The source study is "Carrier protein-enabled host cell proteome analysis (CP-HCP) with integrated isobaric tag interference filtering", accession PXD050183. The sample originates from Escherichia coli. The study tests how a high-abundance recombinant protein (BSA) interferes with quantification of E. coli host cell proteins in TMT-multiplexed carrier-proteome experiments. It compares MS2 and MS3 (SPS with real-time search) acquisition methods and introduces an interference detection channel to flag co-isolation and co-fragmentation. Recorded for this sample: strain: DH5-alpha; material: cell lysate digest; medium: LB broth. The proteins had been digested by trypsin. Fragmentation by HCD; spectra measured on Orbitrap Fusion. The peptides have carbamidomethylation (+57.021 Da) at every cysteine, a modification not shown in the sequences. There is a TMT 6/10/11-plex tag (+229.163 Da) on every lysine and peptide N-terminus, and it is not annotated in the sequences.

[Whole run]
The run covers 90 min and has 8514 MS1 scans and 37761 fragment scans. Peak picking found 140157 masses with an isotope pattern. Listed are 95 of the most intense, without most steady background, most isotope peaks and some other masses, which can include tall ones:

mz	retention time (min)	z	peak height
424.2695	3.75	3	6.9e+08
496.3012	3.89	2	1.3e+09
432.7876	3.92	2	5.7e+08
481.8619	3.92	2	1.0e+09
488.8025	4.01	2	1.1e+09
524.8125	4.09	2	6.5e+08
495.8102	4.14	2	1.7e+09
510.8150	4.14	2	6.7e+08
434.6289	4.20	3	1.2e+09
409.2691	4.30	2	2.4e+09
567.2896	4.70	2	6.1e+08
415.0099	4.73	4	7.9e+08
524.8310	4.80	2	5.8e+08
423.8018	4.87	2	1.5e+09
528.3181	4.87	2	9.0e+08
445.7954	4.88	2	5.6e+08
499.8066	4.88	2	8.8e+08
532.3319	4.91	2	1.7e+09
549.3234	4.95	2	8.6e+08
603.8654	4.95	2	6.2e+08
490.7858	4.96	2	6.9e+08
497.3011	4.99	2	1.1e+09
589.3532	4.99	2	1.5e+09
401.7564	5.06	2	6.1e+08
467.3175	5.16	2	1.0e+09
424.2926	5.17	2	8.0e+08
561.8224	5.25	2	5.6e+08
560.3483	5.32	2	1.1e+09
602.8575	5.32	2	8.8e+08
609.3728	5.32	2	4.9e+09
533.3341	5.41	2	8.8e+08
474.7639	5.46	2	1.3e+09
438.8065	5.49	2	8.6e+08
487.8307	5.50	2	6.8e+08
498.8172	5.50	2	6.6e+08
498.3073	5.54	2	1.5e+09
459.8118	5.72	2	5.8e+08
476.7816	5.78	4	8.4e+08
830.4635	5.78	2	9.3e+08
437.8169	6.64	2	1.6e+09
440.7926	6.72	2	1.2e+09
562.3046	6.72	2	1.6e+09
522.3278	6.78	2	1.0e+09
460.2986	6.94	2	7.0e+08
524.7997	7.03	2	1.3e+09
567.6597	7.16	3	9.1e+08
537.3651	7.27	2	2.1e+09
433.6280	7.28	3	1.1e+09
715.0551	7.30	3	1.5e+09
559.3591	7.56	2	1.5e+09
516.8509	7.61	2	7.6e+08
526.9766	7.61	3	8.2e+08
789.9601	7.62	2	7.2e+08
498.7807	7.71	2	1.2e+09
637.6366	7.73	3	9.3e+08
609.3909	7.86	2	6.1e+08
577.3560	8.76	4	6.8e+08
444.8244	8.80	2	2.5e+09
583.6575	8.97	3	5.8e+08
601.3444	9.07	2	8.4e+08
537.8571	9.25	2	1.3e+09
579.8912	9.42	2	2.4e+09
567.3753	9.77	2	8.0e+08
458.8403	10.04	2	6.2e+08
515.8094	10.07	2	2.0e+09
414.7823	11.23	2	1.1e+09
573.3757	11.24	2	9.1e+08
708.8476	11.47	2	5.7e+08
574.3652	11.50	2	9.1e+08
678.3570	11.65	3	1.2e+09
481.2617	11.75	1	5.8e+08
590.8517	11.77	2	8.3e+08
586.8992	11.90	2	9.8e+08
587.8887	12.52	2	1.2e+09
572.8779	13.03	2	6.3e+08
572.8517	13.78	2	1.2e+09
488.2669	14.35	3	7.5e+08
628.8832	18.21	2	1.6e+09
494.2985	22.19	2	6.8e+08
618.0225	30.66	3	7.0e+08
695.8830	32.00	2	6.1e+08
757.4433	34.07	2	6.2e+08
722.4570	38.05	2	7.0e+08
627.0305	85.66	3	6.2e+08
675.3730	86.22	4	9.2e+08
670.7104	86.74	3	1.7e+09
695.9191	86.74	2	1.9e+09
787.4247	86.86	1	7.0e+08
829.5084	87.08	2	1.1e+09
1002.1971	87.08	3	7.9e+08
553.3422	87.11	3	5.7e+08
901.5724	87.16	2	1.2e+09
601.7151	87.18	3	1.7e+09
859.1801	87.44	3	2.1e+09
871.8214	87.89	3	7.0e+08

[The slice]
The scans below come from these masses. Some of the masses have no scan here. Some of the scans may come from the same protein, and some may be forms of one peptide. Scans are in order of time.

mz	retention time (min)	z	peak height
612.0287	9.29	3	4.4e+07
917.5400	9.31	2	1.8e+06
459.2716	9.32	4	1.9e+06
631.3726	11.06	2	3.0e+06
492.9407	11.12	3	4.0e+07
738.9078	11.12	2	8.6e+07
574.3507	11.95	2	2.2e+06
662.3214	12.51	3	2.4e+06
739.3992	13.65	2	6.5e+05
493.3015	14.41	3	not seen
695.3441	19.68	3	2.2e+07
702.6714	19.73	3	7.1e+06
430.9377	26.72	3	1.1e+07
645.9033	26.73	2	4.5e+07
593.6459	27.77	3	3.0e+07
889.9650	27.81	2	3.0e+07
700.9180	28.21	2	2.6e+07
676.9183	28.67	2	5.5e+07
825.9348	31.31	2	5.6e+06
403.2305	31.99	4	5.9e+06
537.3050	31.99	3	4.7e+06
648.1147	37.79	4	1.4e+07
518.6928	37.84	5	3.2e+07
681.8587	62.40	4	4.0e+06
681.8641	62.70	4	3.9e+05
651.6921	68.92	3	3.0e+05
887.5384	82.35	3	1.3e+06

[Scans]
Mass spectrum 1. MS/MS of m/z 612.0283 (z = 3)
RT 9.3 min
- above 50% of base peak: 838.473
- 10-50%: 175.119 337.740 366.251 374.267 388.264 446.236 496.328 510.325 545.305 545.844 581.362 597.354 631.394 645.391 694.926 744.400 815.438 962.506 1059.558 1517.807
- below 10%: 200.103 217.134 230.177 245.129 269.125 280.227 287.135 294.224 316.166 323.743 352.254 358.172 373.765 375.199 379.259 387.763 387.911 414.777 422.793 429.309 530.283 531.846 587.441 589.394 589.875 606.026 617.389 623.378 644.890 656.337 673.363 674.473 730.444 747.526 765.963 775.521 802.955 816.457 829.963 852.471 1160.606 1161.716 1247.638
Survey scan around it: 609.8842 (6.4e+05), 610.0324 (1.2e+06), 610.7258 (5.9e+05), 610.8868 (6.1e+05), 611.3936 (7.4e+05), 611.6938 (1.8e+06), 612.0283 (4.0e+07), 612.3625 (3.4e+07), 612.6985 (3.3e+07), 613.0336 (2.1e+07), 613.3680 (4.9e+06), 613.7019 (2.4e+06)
Peak labels:
175.12  y1
200.10  int(AQ)
217.13  int(PF-28)
245.13  int(PF)
287.14  y2-17
294.22  b1^2
316.17  int(PFA)
337.74  b2^2
358.17  y3-17
375.20  y3
379.26  b3-18^2
388.26  b3^2
446.24  y4
510.33  b5^2
530.28  y10^2
545.31  y5
545.84  b6^2
581.36  b7^2
587.44  b1
606.03  p-18^3
645.39  b8^2
656.34  y6-17
673.36  y6
674.47  b2
694.93  b9^2
730.44  b10^2
744.40  y7
747.53  a3
765.96  b11^2
775.52  b3
815.44  y8
962.51  y9
1059.56  y10
1160.61  y11
1161.72  b7
1247.64  y12
Assignment: KSTPFAAQVAAER, 0.99

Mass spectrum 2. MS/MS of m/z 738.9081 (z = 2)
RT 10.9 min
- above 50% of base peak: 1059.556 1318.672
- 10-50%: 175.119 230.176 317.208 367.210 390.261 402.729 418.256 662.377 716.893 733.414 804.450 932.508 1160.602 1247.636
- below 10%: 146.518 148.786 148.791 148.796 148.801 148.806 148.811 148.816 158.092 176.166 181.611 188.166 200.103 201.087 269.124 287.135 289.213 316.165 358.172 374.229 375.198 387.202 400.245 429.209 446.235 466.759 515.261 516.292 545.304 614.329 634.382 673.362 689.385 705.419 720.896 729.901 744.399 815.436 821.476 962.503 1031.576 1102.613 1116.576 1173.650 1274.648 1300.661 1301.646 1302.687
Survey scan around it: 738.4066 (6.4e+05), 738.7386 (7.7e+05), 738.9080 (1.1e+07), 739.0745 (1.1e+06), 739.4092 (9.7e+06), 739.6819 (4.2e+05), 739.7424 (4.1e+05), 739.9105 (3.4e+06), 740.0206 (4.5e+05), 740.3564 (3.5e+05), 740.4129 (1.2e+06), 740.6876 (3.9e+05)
Compared with scan 1, the neutral mass is about 357.26 Da lighter. Shared peaks include scan 1's y4, y5, y6, y7, y8, y9, y10 and y11. Moved by the same mass: scan 1's b3 to 418.26 (b2 here), b7 to 804.45 (b6 here).
Peak labels:
158.09  y1-17
175.12  y1
200.10  int(AQ)
201.09  int(AE)
287.14  y2-17
316.17  int(PFA)
358.17  y3-17
375.20  y3
387.20  int(PFAA)
418.26  b2
429.21  y4-17
446.24  y4
515.26  int(PFAAQ)
545.30  y5
614.33  int(PFAAQV)
662.38  b4
673.36  y6
729.90  p-18^2
733.41  b5
744.40  y7
804.45  b6
815.44  y8
932.51  b7
962.50  y9
1031.58  b8
1059.56  y10
1102.61  b9
1160.60  y11
1173.65  b10
1302.69  b11
Assignment: STPFAAQVAAER, 0.99

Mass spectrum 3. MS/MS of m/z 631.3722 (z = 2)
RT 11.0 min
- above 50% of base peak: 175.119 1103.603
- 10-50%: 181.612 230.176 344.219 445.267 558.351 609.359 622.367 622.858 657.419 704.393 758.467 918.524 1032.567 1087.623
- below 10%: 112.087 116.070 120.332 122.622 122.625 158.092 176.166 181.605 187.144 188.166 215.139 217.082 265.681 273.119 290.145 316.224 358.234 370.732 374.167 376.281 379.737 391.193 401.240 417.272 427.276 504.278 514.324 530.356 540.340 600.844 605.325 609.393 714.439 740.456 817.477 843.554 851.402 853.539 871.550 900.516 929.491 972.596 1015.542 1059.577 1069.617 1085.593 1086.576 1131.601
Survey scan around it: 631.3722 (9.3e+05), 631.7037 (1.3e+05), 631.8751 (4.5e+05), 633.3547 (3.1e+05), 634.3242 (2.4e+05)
Peak labels:
112.09  immonium R-17
158.09  y1-17
175.12  y1
187.14  int(TI-28)
215.14  int(TI)
217.08  int(TD)
273.12  y2-17
290.15  y2
316.22  a1
344.22  b1
374.17  y3-17
391.19  y3
417.27  a2
445.27  b2
504.28  y4
530.36  a3
540.34  b3-18
558.35  b3
605.33  y5
622.37  p-18^2
622.86  p-17^2
657.42  b4
704.39  y6
740.46  b5-18
758.47  b5
817.48  y7
843.55  a6
853.54  b6-18
871.55  b6
900.52  y8-18
918.52  y8
972.60  b7
1069.62  b8-18
1087.62  b8
Assignment: NTIVTITDR, 0.99

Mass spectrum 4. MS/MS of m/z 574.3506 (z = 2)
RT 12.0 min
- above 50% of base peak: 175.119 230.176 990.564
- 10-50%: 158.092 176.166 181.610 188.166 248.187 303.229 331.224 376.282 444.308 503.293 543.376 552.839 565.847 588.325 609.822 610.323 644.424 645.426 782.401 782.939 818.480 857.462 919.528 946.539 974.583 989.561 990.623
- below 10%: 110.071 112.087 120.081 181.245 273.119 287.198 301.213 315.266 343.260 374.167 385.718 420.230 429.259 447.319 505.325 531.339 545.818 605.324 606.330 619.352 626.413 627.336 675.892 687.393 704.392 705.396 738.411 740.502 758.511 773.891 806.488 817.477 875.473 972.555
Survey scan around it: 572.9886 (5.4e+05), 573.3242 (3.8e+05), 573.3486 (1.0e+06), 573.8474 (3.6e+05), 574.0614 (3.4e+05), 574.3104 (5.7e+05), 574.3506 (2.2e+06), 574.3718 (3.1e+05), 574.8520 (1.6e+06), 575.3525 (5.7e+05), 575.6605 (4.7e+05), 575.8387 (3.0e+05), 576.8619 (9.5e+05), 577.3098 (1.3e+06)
Relative to scan 3, the neutral mass is about 114.04 Da lighter. Recurring here: that scan's y1, y5, y6 and y7. Shifted by that mass: scan 3's b2 to 331.22 (b1 here), b3 to 444.31 (b2 here), b4 to 543.38 (b3 here), b5 to 644.42 (b4 here).
Peak labels:
112.09  immonium R-17
158.09  y1-17
175.12  y1
273.12  y2-17
303.23  a1
331.22  b1
374.17  y3-17
444.31  b2
543.38  b3
605.32  y5
626.41  b4-18
644.42  b4
704.39  y6
817.48  y7
Assignment: TIVTITDR, 0.98

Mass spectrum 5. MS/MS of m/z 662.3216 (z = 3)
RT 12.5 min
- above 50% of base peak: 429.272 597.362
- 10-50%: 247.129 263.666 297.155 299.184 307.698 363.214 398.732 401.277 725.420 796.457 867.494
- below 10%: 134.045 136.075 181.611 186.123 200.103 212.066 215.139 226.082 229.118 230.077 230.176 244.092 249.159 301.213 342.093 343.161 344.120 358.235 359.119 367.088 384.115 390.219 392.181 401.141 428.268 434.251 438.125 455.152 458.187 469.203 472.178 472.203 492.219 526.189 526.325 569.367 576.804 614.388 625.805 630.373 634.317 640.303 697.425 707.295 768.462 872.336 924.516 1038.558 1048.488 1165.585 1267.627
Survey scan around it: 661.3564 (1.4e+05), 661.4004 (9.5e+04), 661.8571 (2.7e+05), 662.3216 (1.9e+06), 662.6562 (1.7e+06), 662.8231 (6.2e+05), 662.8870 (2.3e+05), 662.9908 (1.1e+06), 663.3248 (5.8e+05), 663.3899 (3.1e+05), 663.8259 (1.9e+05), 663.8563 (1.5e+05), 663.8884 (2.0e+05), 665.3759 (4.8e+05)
Peak labels:
134.05  y1
200.10  int(AQ)
226.08  int(NE-18)
229.12  y2-18
230.08  int(ND)
244.09  int(NE)
247.13  y2
297.16  int(PAQ)
301.21  b1
343.16  int(NDL)
344.12  int(NND)
358.24  b2
359.12  int(DNE)
401.14  int(GNND)
401.28  a3
429.27  b3
472.20  y4-18
526.33  b4
569.37  a5
597.36  b5
697.43  a6
725.42  b6
768.46  a7
796.46  b7
867.49  b8
924.52  b9
1038.56  b10
1267.63  b12
Assignment: AGAPAQAAGNNDLDNELD, 0.99

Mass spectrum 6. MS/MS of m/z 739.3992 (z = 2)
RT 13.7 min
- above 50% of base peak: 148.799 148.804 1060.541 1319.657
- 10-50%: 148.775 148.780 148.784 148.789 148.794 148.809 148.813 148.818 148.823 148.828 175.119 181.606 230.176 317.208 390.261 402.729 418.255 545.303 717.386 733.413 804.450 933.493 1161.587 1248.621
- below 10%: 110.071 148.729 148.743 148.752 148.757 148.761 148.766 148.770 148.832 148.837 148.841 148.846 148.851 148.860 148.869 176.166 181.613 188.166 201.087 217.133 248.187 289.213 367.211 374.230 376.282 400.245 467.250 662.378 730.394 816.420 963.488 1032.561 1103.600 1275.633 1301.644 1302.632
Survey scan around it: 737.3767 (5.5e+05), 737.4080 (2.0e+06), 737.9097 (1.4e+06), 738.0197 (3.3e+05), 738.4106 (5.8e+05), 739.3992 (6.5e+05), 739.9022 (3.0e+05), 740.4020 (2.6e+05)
Against scan 2, this peptide measures about 0.98 Da heavier. Shared peaks include that scan's b2, b4, b5, b6, y1 and y5. Moved by the same mass: scan 2's b7 to 933.49, b8 to 1032.56, b9 to 1103.60, y8 to 816.42, y9 to 963.49.
Peak labels:
175.12  y1
289.21  a1
317.21  b1
390.26  a2
400.25  b2-18
418.26  b2
545.30  y5
662.38  b4
730.39  p-18^2
733.41  b5
804.45  b6
816.42  y8
933.49  b7
963.49  y9
1032.56  b8
1060.54  y10
1103.60  b9
1161.59  y11
Assignment: STPFAAQ(deam)VAAER, 0.99

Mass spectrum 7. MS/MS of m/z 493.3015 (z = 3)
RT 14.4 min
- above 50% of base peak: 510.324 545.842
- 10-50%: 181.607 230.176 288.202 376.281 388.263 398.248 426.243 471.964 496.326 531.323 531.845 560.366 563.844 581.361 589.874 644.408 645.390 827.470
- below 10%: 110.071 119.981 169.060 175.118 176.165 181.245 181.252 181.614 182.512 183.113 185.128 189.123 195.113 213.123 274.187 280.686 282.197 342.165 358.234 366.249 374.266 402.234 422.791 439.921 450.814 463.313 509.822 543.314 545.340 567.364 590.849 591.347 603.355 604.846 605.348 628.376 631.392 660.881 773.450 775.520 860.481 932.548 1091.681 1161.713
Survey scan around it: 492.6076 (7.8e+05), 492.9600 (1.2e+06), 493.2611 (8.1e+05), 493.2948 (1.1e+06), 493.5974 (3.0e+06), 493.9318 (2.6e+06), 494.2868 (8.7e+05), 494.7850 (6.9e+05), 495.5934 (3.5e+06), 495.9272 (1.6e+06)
Relative to scan 1, this peptide measures about 356.18 Da lighter. The peaks in common include that scan's b3, b3^2, b5^2, b6^2, b7, b7^2 and b8^2. Shifted by that mass: scan 1's y5 to 189.12 (y2 here).
Peak labels:
189.12  y2
388.26  b3^2
510.32  b5^2
545.84  b6^2
581.36  b7^2
645.39  b8^2
775.52  b3
1161.71  b7
Assignment: KSTPFAAQVA, 0.95

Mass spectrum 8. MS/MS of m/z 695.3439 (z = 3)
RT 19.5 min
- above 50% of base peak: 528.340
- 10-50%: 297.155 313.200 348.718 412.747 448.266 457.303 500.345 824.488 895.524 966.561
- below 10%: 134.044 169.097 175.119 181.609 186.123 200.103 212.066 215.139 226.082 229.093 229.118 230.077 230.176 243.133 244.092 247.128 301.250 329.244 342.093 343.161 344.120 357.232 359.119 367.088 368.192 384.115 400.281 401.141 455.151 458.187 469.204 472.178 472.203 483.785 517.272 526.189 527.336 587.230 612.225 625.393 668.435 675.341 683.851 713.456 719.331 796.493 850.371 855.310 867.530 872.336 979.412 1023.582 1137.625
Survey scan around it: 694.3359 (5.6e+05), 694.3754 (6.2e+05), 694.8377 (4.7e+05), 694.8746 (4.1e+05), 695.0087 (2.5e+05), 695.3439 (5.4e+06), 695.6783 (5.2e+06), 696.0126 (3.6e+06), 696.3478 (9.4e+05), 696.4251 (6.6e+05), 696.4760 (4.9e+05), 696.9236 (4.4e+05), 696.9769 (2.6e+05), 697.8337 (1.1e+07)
Relative to scan 5, this peptide measures about 99.07 Da heavier. Shared peaks include scan 5's y1 and y2. Moved by the same mass: scan 5's b1 to 400.28 (b2 here), b2 to 457.30 (b3 here), b3 to 528.34 (b4 here), b4 to 625.39 (b5 here), b6 to 824.49 (b7 here).
Peak labels:
134.04  y1
169.10  int(AP)
200.10  int(AQ)
215.14  int(EL-28)
226.08  int(NE-18)
229.09  int(NN)
229.12  y2-18
230.08  int(ND)
243.13  int(EL)
244.09  int(NE)
247.13  y2
297.16  int(PAQ)
301.25  a1
329.24  b1
343.16  int(NDL)
344.12  int(NND)
359.12  int(DNE)
368.19  int(APAQ)
400.28  b2
401.14  int(GNND)
457.30  b3
458.19  int(NDLD)
472.20  y4-18
500.35  a4
528.34  b4
587.23  y5-18
625.39  b5
796.49  a7
824.49  b7
867.53  a8
895.52  b8
966.56  b9
1023.58  b10
1137.63  b11
Assignment: VAGAPAQAAGNNDLDNELD, 0.99

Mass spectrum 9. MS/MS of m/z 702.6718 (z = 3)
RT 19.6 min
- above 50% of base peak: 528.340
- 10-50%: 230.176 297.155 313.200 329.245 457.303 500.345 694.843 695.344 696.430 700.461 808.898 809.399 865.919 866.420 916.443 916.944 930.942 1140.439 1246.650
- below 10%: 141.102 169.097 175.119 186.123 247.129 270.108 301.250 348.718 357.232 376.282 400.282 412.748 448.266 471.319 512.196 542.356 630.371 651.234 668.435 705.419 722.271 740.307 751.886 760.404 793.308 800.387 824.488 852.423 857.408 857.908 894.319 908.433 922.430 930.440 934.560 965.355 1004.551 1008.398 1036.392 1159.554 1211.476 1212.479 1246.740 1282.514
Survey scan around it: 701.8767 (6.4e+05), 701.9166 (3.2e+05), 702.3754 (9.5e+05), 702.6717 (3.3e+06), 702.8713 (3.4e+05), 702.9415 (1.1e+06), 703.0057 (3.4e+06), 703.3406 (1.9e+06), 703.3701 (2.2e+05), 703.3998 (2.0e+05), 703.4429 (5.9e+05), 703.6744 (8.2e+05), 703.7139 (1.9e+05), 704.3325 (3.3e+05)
Peak labels: nothing assigned
Assignment: none found

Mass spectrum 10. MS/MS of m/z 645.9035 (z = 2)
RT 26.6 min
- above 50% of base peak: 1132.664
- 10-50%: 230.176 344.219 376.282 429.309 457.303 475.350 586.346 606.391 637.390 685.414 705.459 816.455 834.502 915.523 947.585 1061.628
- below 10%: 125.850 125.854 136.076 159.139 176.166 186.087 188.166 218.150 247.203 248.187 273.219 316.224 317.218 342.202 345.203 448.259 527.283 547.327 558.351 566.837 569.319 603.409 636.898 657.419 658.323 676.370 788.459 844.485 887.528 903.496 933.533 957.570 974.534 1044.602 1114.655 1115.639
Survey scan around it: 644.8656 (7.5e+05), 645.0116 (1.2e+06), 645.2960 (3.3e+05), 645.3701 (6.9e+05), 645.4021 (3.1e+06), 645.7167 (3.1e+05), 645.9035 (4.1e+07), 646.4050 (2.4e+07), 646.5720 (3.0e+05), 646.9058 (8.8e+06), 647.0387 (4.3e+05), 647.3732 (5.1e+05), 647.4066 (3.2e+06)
Peak labels:
316.22  a1
344.22  b1
376.28  y1
429.31  a2
457.30  b2
475.35  y2
558.35  a3
569.32  b3-17
586.35  b3
606.39  y3
636.90  p-18^2
637.39  p-17^2
657.42  a4
685.41  b4
705.46  y4
788.46  a5
816.46  b5
834.50  y5
887.53  a6
915.52  b6
947.59  y6
Assignment: NLEVMVK, 0.99

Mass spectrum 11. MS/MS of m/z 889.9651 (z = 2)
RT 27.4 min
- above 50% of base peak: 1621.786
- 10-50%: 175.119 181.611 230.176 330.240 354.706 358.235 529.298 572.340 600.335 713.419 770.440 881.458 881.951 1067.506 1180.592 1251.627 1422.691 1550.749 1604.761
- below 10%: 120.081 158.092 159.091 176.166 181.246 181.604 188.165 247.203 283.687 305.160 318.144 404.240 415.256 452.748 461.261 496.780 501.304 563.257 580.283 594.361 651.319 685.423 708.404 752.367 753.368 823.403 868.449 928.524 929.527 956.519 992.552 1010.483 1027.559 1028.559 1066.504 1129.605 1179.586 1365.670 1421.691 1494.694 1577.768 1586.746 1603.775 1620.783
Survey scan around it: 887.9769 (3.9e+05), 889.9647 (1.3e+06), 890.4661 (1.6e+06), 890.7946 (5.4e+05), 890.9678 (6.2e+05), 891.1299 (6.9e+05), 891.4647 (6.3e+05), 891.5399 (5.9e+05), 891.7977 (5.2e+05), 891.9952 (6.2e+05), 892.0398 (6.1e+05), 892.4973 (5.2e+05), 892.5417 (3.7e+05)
Peak labels:
120.08  immonium F
158.09  y1-17
159.09  immonium W
175.12  y1
305.16  y2-17
330.24  a1
358.24  b1
415.26  b2
501.30  a3
529.30  b3
563.26  y6-17
572.34  a4
580.28  y6
600.34  b4
651.32  y7
685.42  a5
713.42  b5
752.37  y8
770.44  b6
823.40  y9
881.46  p-17^2
928.52  a7
956.52  b7
1027.56  b8
1066.50  y11
1179.59  y12
1421.69  y15
Assignment: QGNALGWATAGGSGFR, 0.99

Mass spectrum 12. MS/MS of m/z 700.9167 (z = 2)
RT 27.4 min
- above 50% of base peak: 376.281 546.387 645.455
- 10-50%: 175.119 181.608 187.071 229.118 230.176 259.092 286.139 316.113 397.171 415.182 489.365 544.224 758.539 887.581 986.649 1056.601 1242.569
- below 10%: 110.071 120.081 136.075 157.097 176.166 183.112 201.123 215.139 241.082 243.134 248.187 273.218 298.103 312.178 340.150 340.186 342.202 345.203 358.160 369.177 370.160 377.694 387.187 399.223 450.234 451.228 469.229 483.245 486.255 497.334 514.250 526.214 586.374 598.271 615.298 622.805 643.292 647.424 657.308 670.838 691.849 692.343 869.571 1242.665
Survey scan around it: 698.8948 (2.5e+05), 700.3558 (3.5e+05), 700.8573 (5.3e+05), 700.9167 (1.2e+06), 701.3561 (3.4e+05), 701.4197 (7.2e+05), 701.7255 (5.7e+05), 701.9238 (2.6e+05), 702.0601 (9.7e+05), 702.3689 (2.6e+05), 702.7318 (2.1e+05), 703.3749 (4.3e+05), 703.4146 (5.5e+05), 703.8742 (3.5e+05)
Peak labels: nothing assigned
Assignment: unknown

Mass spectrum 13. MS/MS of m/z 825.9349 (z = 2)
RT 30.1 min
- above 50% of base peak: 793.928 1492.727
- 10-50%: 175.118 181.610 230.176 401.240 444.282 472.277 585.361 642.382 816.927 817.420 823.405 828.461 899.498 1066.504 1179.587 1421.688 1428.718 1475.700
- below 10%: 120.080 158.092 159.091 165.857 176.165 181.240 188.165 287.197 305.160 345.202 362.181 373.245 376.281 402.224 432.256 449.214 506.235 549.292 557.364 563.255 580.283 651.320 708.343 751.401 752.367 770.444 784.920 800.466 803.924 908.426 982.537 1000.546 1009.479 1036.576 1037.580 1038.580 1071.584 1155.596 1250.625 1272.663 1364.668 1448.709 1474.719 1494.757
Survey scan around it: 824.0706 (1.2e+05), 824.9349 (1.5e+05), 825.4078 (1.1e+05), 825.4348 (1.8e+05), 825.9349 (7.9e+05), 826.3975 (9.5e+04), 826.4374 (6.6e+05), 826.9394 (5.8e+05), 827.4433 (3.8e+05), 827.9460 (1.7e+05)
Relative to scan 11, the neutral mass is about 128.06 Da lighter. Recurring here: that scan's y1, y6, y7, y8, y9, y11 and y12. Moved by the same mass: scan 11's b2 to 287.20 (b1 here), b3 to 401.24 (b2 here), b4 to 472.28 (b3 here), b5 to 585.36 (b4 here), b6 to 642.38 (b5 here).
Peak labels:
120.08  immonium F
158.09  y1-17
159.09  immonium W
175.12  y1
287.20  b1
305.16  y2-17
362.18  y3-17
373.25  a2
401.24  b2
444.28  a3
449.21  y4-17
472.28  b3
506.24  y5-17
557.36  a4
563.26  y6-17
580.28  y6
585.36  b4
642.38  b5
651.32  y7
752.37  y8
800.47  a6
816.93  p-18^2
817.42  p-17^2
823.41  y9
828.46  b6
899.50  b7
982.54  b8-18
1000.55  b8
1009.48  y10
1066.50  y11
1071.58  b9
1179.59  y12
1250.63  y13
1272.66  b12
1364.67  y14
Assignment: GNALGWATAGGSGFR, 0.99

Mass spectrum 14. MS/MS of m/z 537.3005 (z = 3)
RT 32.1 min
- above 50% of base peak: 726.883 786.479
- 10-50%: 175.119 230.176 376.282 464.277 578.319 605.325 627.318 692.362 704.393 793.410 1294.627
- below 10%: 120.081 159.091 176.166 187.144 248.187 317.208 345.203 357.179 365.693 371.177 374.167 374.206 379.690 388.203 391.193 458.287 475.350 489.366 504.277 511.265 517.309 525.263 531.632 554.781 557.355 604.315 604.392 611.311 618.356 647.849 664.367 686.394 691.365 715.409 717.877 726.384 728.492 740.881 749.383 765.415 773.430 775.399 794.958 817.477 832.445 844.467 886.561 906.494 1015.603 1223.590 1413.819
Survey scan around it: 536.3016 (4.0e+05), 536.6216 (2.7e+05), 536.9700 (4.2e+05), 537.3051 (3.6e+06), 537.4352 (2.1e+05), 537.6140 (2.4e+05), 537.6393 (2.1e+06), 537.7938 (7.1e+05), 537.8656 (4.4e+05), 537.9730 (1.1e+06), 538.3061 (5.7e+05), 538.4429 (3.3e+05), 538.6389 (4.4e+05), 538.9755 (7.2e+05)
Against scan 3, the neutral mass is about 348.15 Da heavier. Shared peaks include scan 3's y1, y3, y4, y5, y6 and y7. Shifted by that mass: scan 3's b1 to 692.36 (b4 here), b2 to 793.41 (b5 here), b3 to 906.49 (b6 here).
Peak labels:
120.08  immonium F
175.12  y1
317.21  b1
374.17  y3-17
391.19  y3
464.28  b2
504.28  y4
578.32  b3
605.33  y5
664.37  a4
686.39  y6-18
692.36  b4
704.39  y6
765.42  a5
775.40  b5-18
793.41  b5
817.48  y7
906.49  b6
Assignment: SFNNTIVTITDR, 0.99

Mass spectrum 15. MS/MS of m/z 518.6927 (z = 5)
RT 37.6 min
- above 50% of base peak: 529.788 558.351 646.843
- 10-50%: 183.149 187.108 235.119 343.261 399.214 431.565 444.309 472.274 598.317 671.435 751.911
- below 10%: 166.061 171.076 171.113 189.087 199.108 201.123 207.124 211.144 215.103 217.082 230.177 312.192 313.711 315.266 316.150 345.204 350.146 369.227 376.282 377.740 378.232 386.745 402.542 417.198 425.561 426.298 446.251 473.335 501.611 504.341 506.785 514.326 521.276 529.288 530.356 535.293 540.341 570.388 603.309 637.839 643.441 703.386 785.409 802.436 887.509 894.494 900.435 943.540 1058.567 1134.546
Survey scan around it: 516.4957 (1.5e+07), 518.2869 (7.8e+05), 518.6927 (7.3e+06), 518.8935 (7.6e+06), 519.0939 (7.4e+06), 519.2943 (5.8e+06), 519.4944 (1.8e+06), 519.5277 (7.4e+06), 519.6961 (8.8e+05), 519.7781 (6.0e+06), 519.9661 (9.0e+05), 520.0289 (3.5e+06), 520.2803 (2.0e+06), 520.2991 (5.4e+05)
Peak labels:
171.11  int(TP-28)
183.15  int(PI-28)
187.11  int(DV-28)
189.09  int(TD-28)
199.11  int(TP)
201.12  int(VT)
207.12  int(PH-28)
211.14  int(PI)
215.10  int(DV)
217.08  int(TD)
235.12  int(PH)
312.19  int(TPI)
316.15  int(TDV)
350.15  int(PHN(deam))
376.28  y1
399.21  y8^3
417.20  int(TDVT)
426.30  b2-18
431.57  y9^3
444.31  b2
472.27  y6^2
473.34  y2
501.61  y11^3
521.28  y7-17^2
529.79  y7^2
530.36  a3
535.29  y12^3
540.34  b3-18
558.35  b3
570.39  y3
598.32  y8^2
643.44  a4
646.84  y9^2
671.44  b4
703.39  y10^2
751.91  y11^2
802.44  y12^2
887.51  b6
943.54  y6
1058.57  y7
Assignment: ITNITDVTPIPHN(deam)GCRPPK, 0.99

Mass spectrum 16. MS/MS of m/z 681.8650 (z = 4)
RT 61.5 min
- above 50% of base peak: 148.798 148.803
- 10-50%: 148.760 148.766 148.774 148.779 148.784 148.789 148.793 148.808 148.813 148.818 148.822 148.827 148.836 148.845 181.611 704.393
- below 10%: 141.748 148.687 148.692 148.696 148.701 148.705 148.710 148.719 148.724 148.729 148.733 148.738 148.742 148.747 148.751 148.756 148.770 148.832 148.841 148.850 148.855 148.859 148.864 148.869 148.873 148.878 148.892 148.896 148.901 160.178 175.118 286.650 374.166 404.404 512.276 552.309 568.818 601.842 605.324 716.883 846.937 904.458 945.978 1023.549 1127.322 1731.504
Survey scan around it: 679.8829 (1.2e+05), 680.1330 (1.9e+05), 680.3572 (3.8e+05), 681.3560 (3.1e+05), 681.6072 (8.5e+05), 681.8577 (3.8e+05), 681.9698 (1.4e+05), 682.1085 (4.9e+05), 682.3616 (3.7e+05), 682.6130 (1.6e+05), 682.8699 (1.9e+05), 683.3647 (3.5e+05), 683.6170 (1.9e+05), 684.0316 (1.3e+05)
Compared with scan 14, this peptide measures about 1114.55 Da heavier. The peaks in common include scan 14's y1, y5 and y6.
Peak labels:
175.12  y1
374.17  y3-17
512.28  b8^2
568.82  b9^2
605.32  y5
704.39  y6
846.94  b14^2
945.98  b16-17^2
1023.55  b8
Assignment: QVSDGVAHIHASFNNTIVTITDR, 0.90

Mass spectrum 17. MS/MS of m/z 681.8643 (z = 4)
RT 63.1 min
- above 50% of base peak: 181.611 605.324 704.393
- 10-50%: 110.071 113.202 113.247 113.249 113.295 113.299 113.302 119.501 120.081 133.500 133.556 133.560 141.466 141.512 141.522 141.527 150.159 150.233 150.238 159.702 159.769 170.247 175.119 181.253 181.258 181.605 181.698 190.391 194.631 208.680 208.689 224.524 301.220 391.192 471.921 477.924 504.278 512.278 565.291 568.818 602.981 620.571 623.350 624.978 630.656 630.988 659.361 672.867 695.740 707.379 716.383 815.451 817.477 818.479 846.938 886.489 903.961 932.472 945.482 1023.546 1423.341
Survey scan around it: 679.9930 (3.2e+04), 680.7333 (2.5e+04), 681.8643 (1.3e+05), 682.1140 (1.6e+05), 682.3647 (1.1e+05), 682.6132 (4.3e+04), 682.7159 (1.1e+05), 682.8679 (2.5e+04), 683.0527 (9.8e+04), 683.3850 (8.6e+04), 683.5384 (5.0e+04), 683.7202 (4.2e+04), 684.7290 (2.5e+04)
Same precursor as scan 16, but 2 min later. Recurring here: scan 16's b8, b8^2, b9^2, b14^2, y1, y5 and y6.
Peak labels:
110.07  immonium H
120.08  immonium F
175.12  y1
391.19  y3
477.92  b12^3
504.28  y4
512.28  b8^2
565.29  y10-17^2
568.82  b9^2
602.98  b15^3
605.32  y5
659.36  b4
672.87  b11^2
704.39  y6
707.38  b18^3
716.38  b5
815.45  b6
817.48  y7
846.94  b14^2
886.49  b7
903.96  b15^2
945.48  b16-18^2
1023.55  b8
Assignment: QVSDGVAHIHASFNNTIVTITDR, 0.99

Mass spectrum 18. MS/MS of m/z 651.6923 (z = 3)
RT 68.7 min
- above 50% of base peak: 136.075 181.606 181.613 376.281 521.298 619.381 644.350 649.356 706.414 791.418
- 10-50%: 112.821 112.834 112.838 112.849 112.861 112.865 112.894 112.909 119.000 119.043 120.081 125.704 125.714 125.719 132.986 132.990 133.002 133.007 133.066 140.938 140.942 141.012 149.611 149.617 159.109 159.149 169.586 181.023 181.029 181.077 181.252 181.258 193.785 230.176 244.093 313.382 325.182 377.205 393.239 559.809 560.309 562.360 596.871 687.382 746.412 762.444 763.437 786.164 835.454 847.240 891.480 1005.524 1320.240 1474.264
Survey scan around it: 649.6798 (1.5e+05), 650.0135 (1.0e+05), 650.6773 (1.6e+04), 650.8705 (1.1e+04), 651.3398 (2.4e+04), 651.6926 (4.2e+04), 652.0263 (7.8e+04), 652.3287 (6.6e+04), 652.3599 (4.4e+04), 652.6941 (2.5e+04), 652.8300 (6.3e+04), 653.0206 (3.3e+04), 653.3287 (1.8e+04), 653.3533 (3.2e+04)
Peak labels:
136.08  immonium Y
376.28  y1
393.24  b1
521.30  b2
562.36  y2
619.38  y3
644.35  y9-17^2
649.36  b3
706.41  y4
762.44  b4
835.45  y5
891.48  b5
1005.52  b6
Assignment: YQQLENLESGWK, 0.99

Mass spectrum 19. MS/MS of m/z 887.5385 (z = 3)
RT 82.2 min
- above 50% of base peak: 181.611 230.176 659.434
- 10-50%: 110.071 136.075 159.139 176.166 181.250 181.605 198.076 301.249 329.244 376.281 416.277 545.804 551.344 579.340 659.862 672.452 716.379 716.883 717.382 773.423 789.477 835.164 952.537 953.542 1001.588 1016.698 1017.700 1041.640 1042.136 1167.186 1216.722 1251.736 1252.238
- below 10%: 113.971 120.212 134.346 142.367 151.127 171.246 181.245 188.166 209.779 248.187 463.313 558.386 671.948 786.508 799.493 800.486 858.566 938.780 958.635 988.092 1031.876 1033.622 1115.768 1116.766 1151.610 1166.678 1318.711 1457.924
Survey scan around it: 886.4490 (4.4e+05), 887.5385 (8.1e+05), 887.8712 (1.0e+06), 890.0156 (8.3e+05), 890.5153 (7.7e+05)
Peak labels:
110.07  immonium H
136.08  immonium Y
301.25  a1
329.24  b1
376.28  y1
416.28  b2
463.31  y2
551.34  a3
558.39  y6^2
579.34  b3
659.43  y4
671.95  y8^2
672.45  y8^2 13C
716.38  b10^2
716.88  b10^2 13C
717.38  b10^2 13C2
789.48  b5
952.54  b6
953.54  b6 13C
1016.70  y5
1017.70  y5 13C
1115.77  y6
1116.77  y6 13C
1457.92  y9
Assignment: VSYPIYHIDNIVKPVSK as its M+1 isotope, 0.90

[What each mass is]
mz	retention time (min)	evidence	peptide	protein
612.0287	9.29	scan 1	KSTPFAAQVAAER	rpsK
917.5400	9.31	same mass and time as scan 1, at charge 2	KSTPFAAQVAAER	rpsK
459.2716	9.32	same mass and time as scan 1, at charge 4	KSTPFAAQVAAER	rpsK
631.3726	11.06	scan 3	NTIVTITDR	rpsK
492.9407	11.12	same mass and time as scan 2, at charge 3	STPFAAQVAAER	rpsK
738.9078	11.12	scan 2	STPFAAQVAAER	rpsK
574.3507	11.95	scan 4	TIVTITDR	rpsK
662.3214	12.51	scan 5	AGAPAQAAGNNDLDNELD	manY
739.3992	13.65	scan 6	STPFAAQ(deam)VAAER	rpsK
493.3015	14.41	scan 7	KSTPFAAQVA	rpsK
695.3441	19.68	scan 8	VAGAPAQAAGNNDLDNELD	manY
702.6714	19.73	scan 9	unassigned	-
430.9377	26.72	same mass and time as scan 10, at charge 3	NLEVMVK	rpsK
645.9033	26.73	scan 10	NLEVMVK	rpsK
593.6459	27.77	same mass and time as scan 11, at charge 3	QGNALGWATAGGSGFR	rpsK
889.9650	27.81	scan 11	QGNALGWATAGGSGFR	rpsK
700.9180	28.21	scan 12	unassigned	-
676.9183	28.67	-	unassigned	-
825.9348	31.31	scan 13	GNALGWATAGGSGFR	rpsK
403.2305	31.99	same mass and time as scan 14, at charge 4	SFNNTIVTITDR	rpsK
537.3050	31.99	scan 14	SFNNTIVTITDR	rpsK
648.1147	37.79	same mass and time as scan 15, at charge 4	ITNITDVTPIPHN(deam)GCRPPK	rpsK
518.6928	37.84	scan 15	ITNITDVTPIPHN(deam)GCRPPK	rpsK
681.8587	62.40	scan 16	QVSDGVAHIHASFNNTIVTITDR	rpsK
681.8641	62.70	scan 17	QVSDGVAHIHASFNNTIVTITDR	rpsK
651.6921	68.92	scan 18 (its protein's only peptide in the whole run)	YQQLENLESGWK	matP (rests on one peptide)
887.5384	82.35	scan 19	VSYPIYHIDNIVKPVSK as its M+1 isotope	pckA

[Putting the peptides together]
- Scans 1, 2, 3, 4, 6, 7, 10, 11, 13, 14, 15, 16 and 17: 11 peptides of Small ribosomal subunit protein uS11 (rpsK, P0A7S1). These scans cover residues 15-53, 57-69, 81-87 and 107-125 of its 129 residues.
- Scans 5 and 8: 2 peptides of PTS system mannose-specific EIIC component (manY, P69803). These scans cover residues 248-266 of its 266 residues.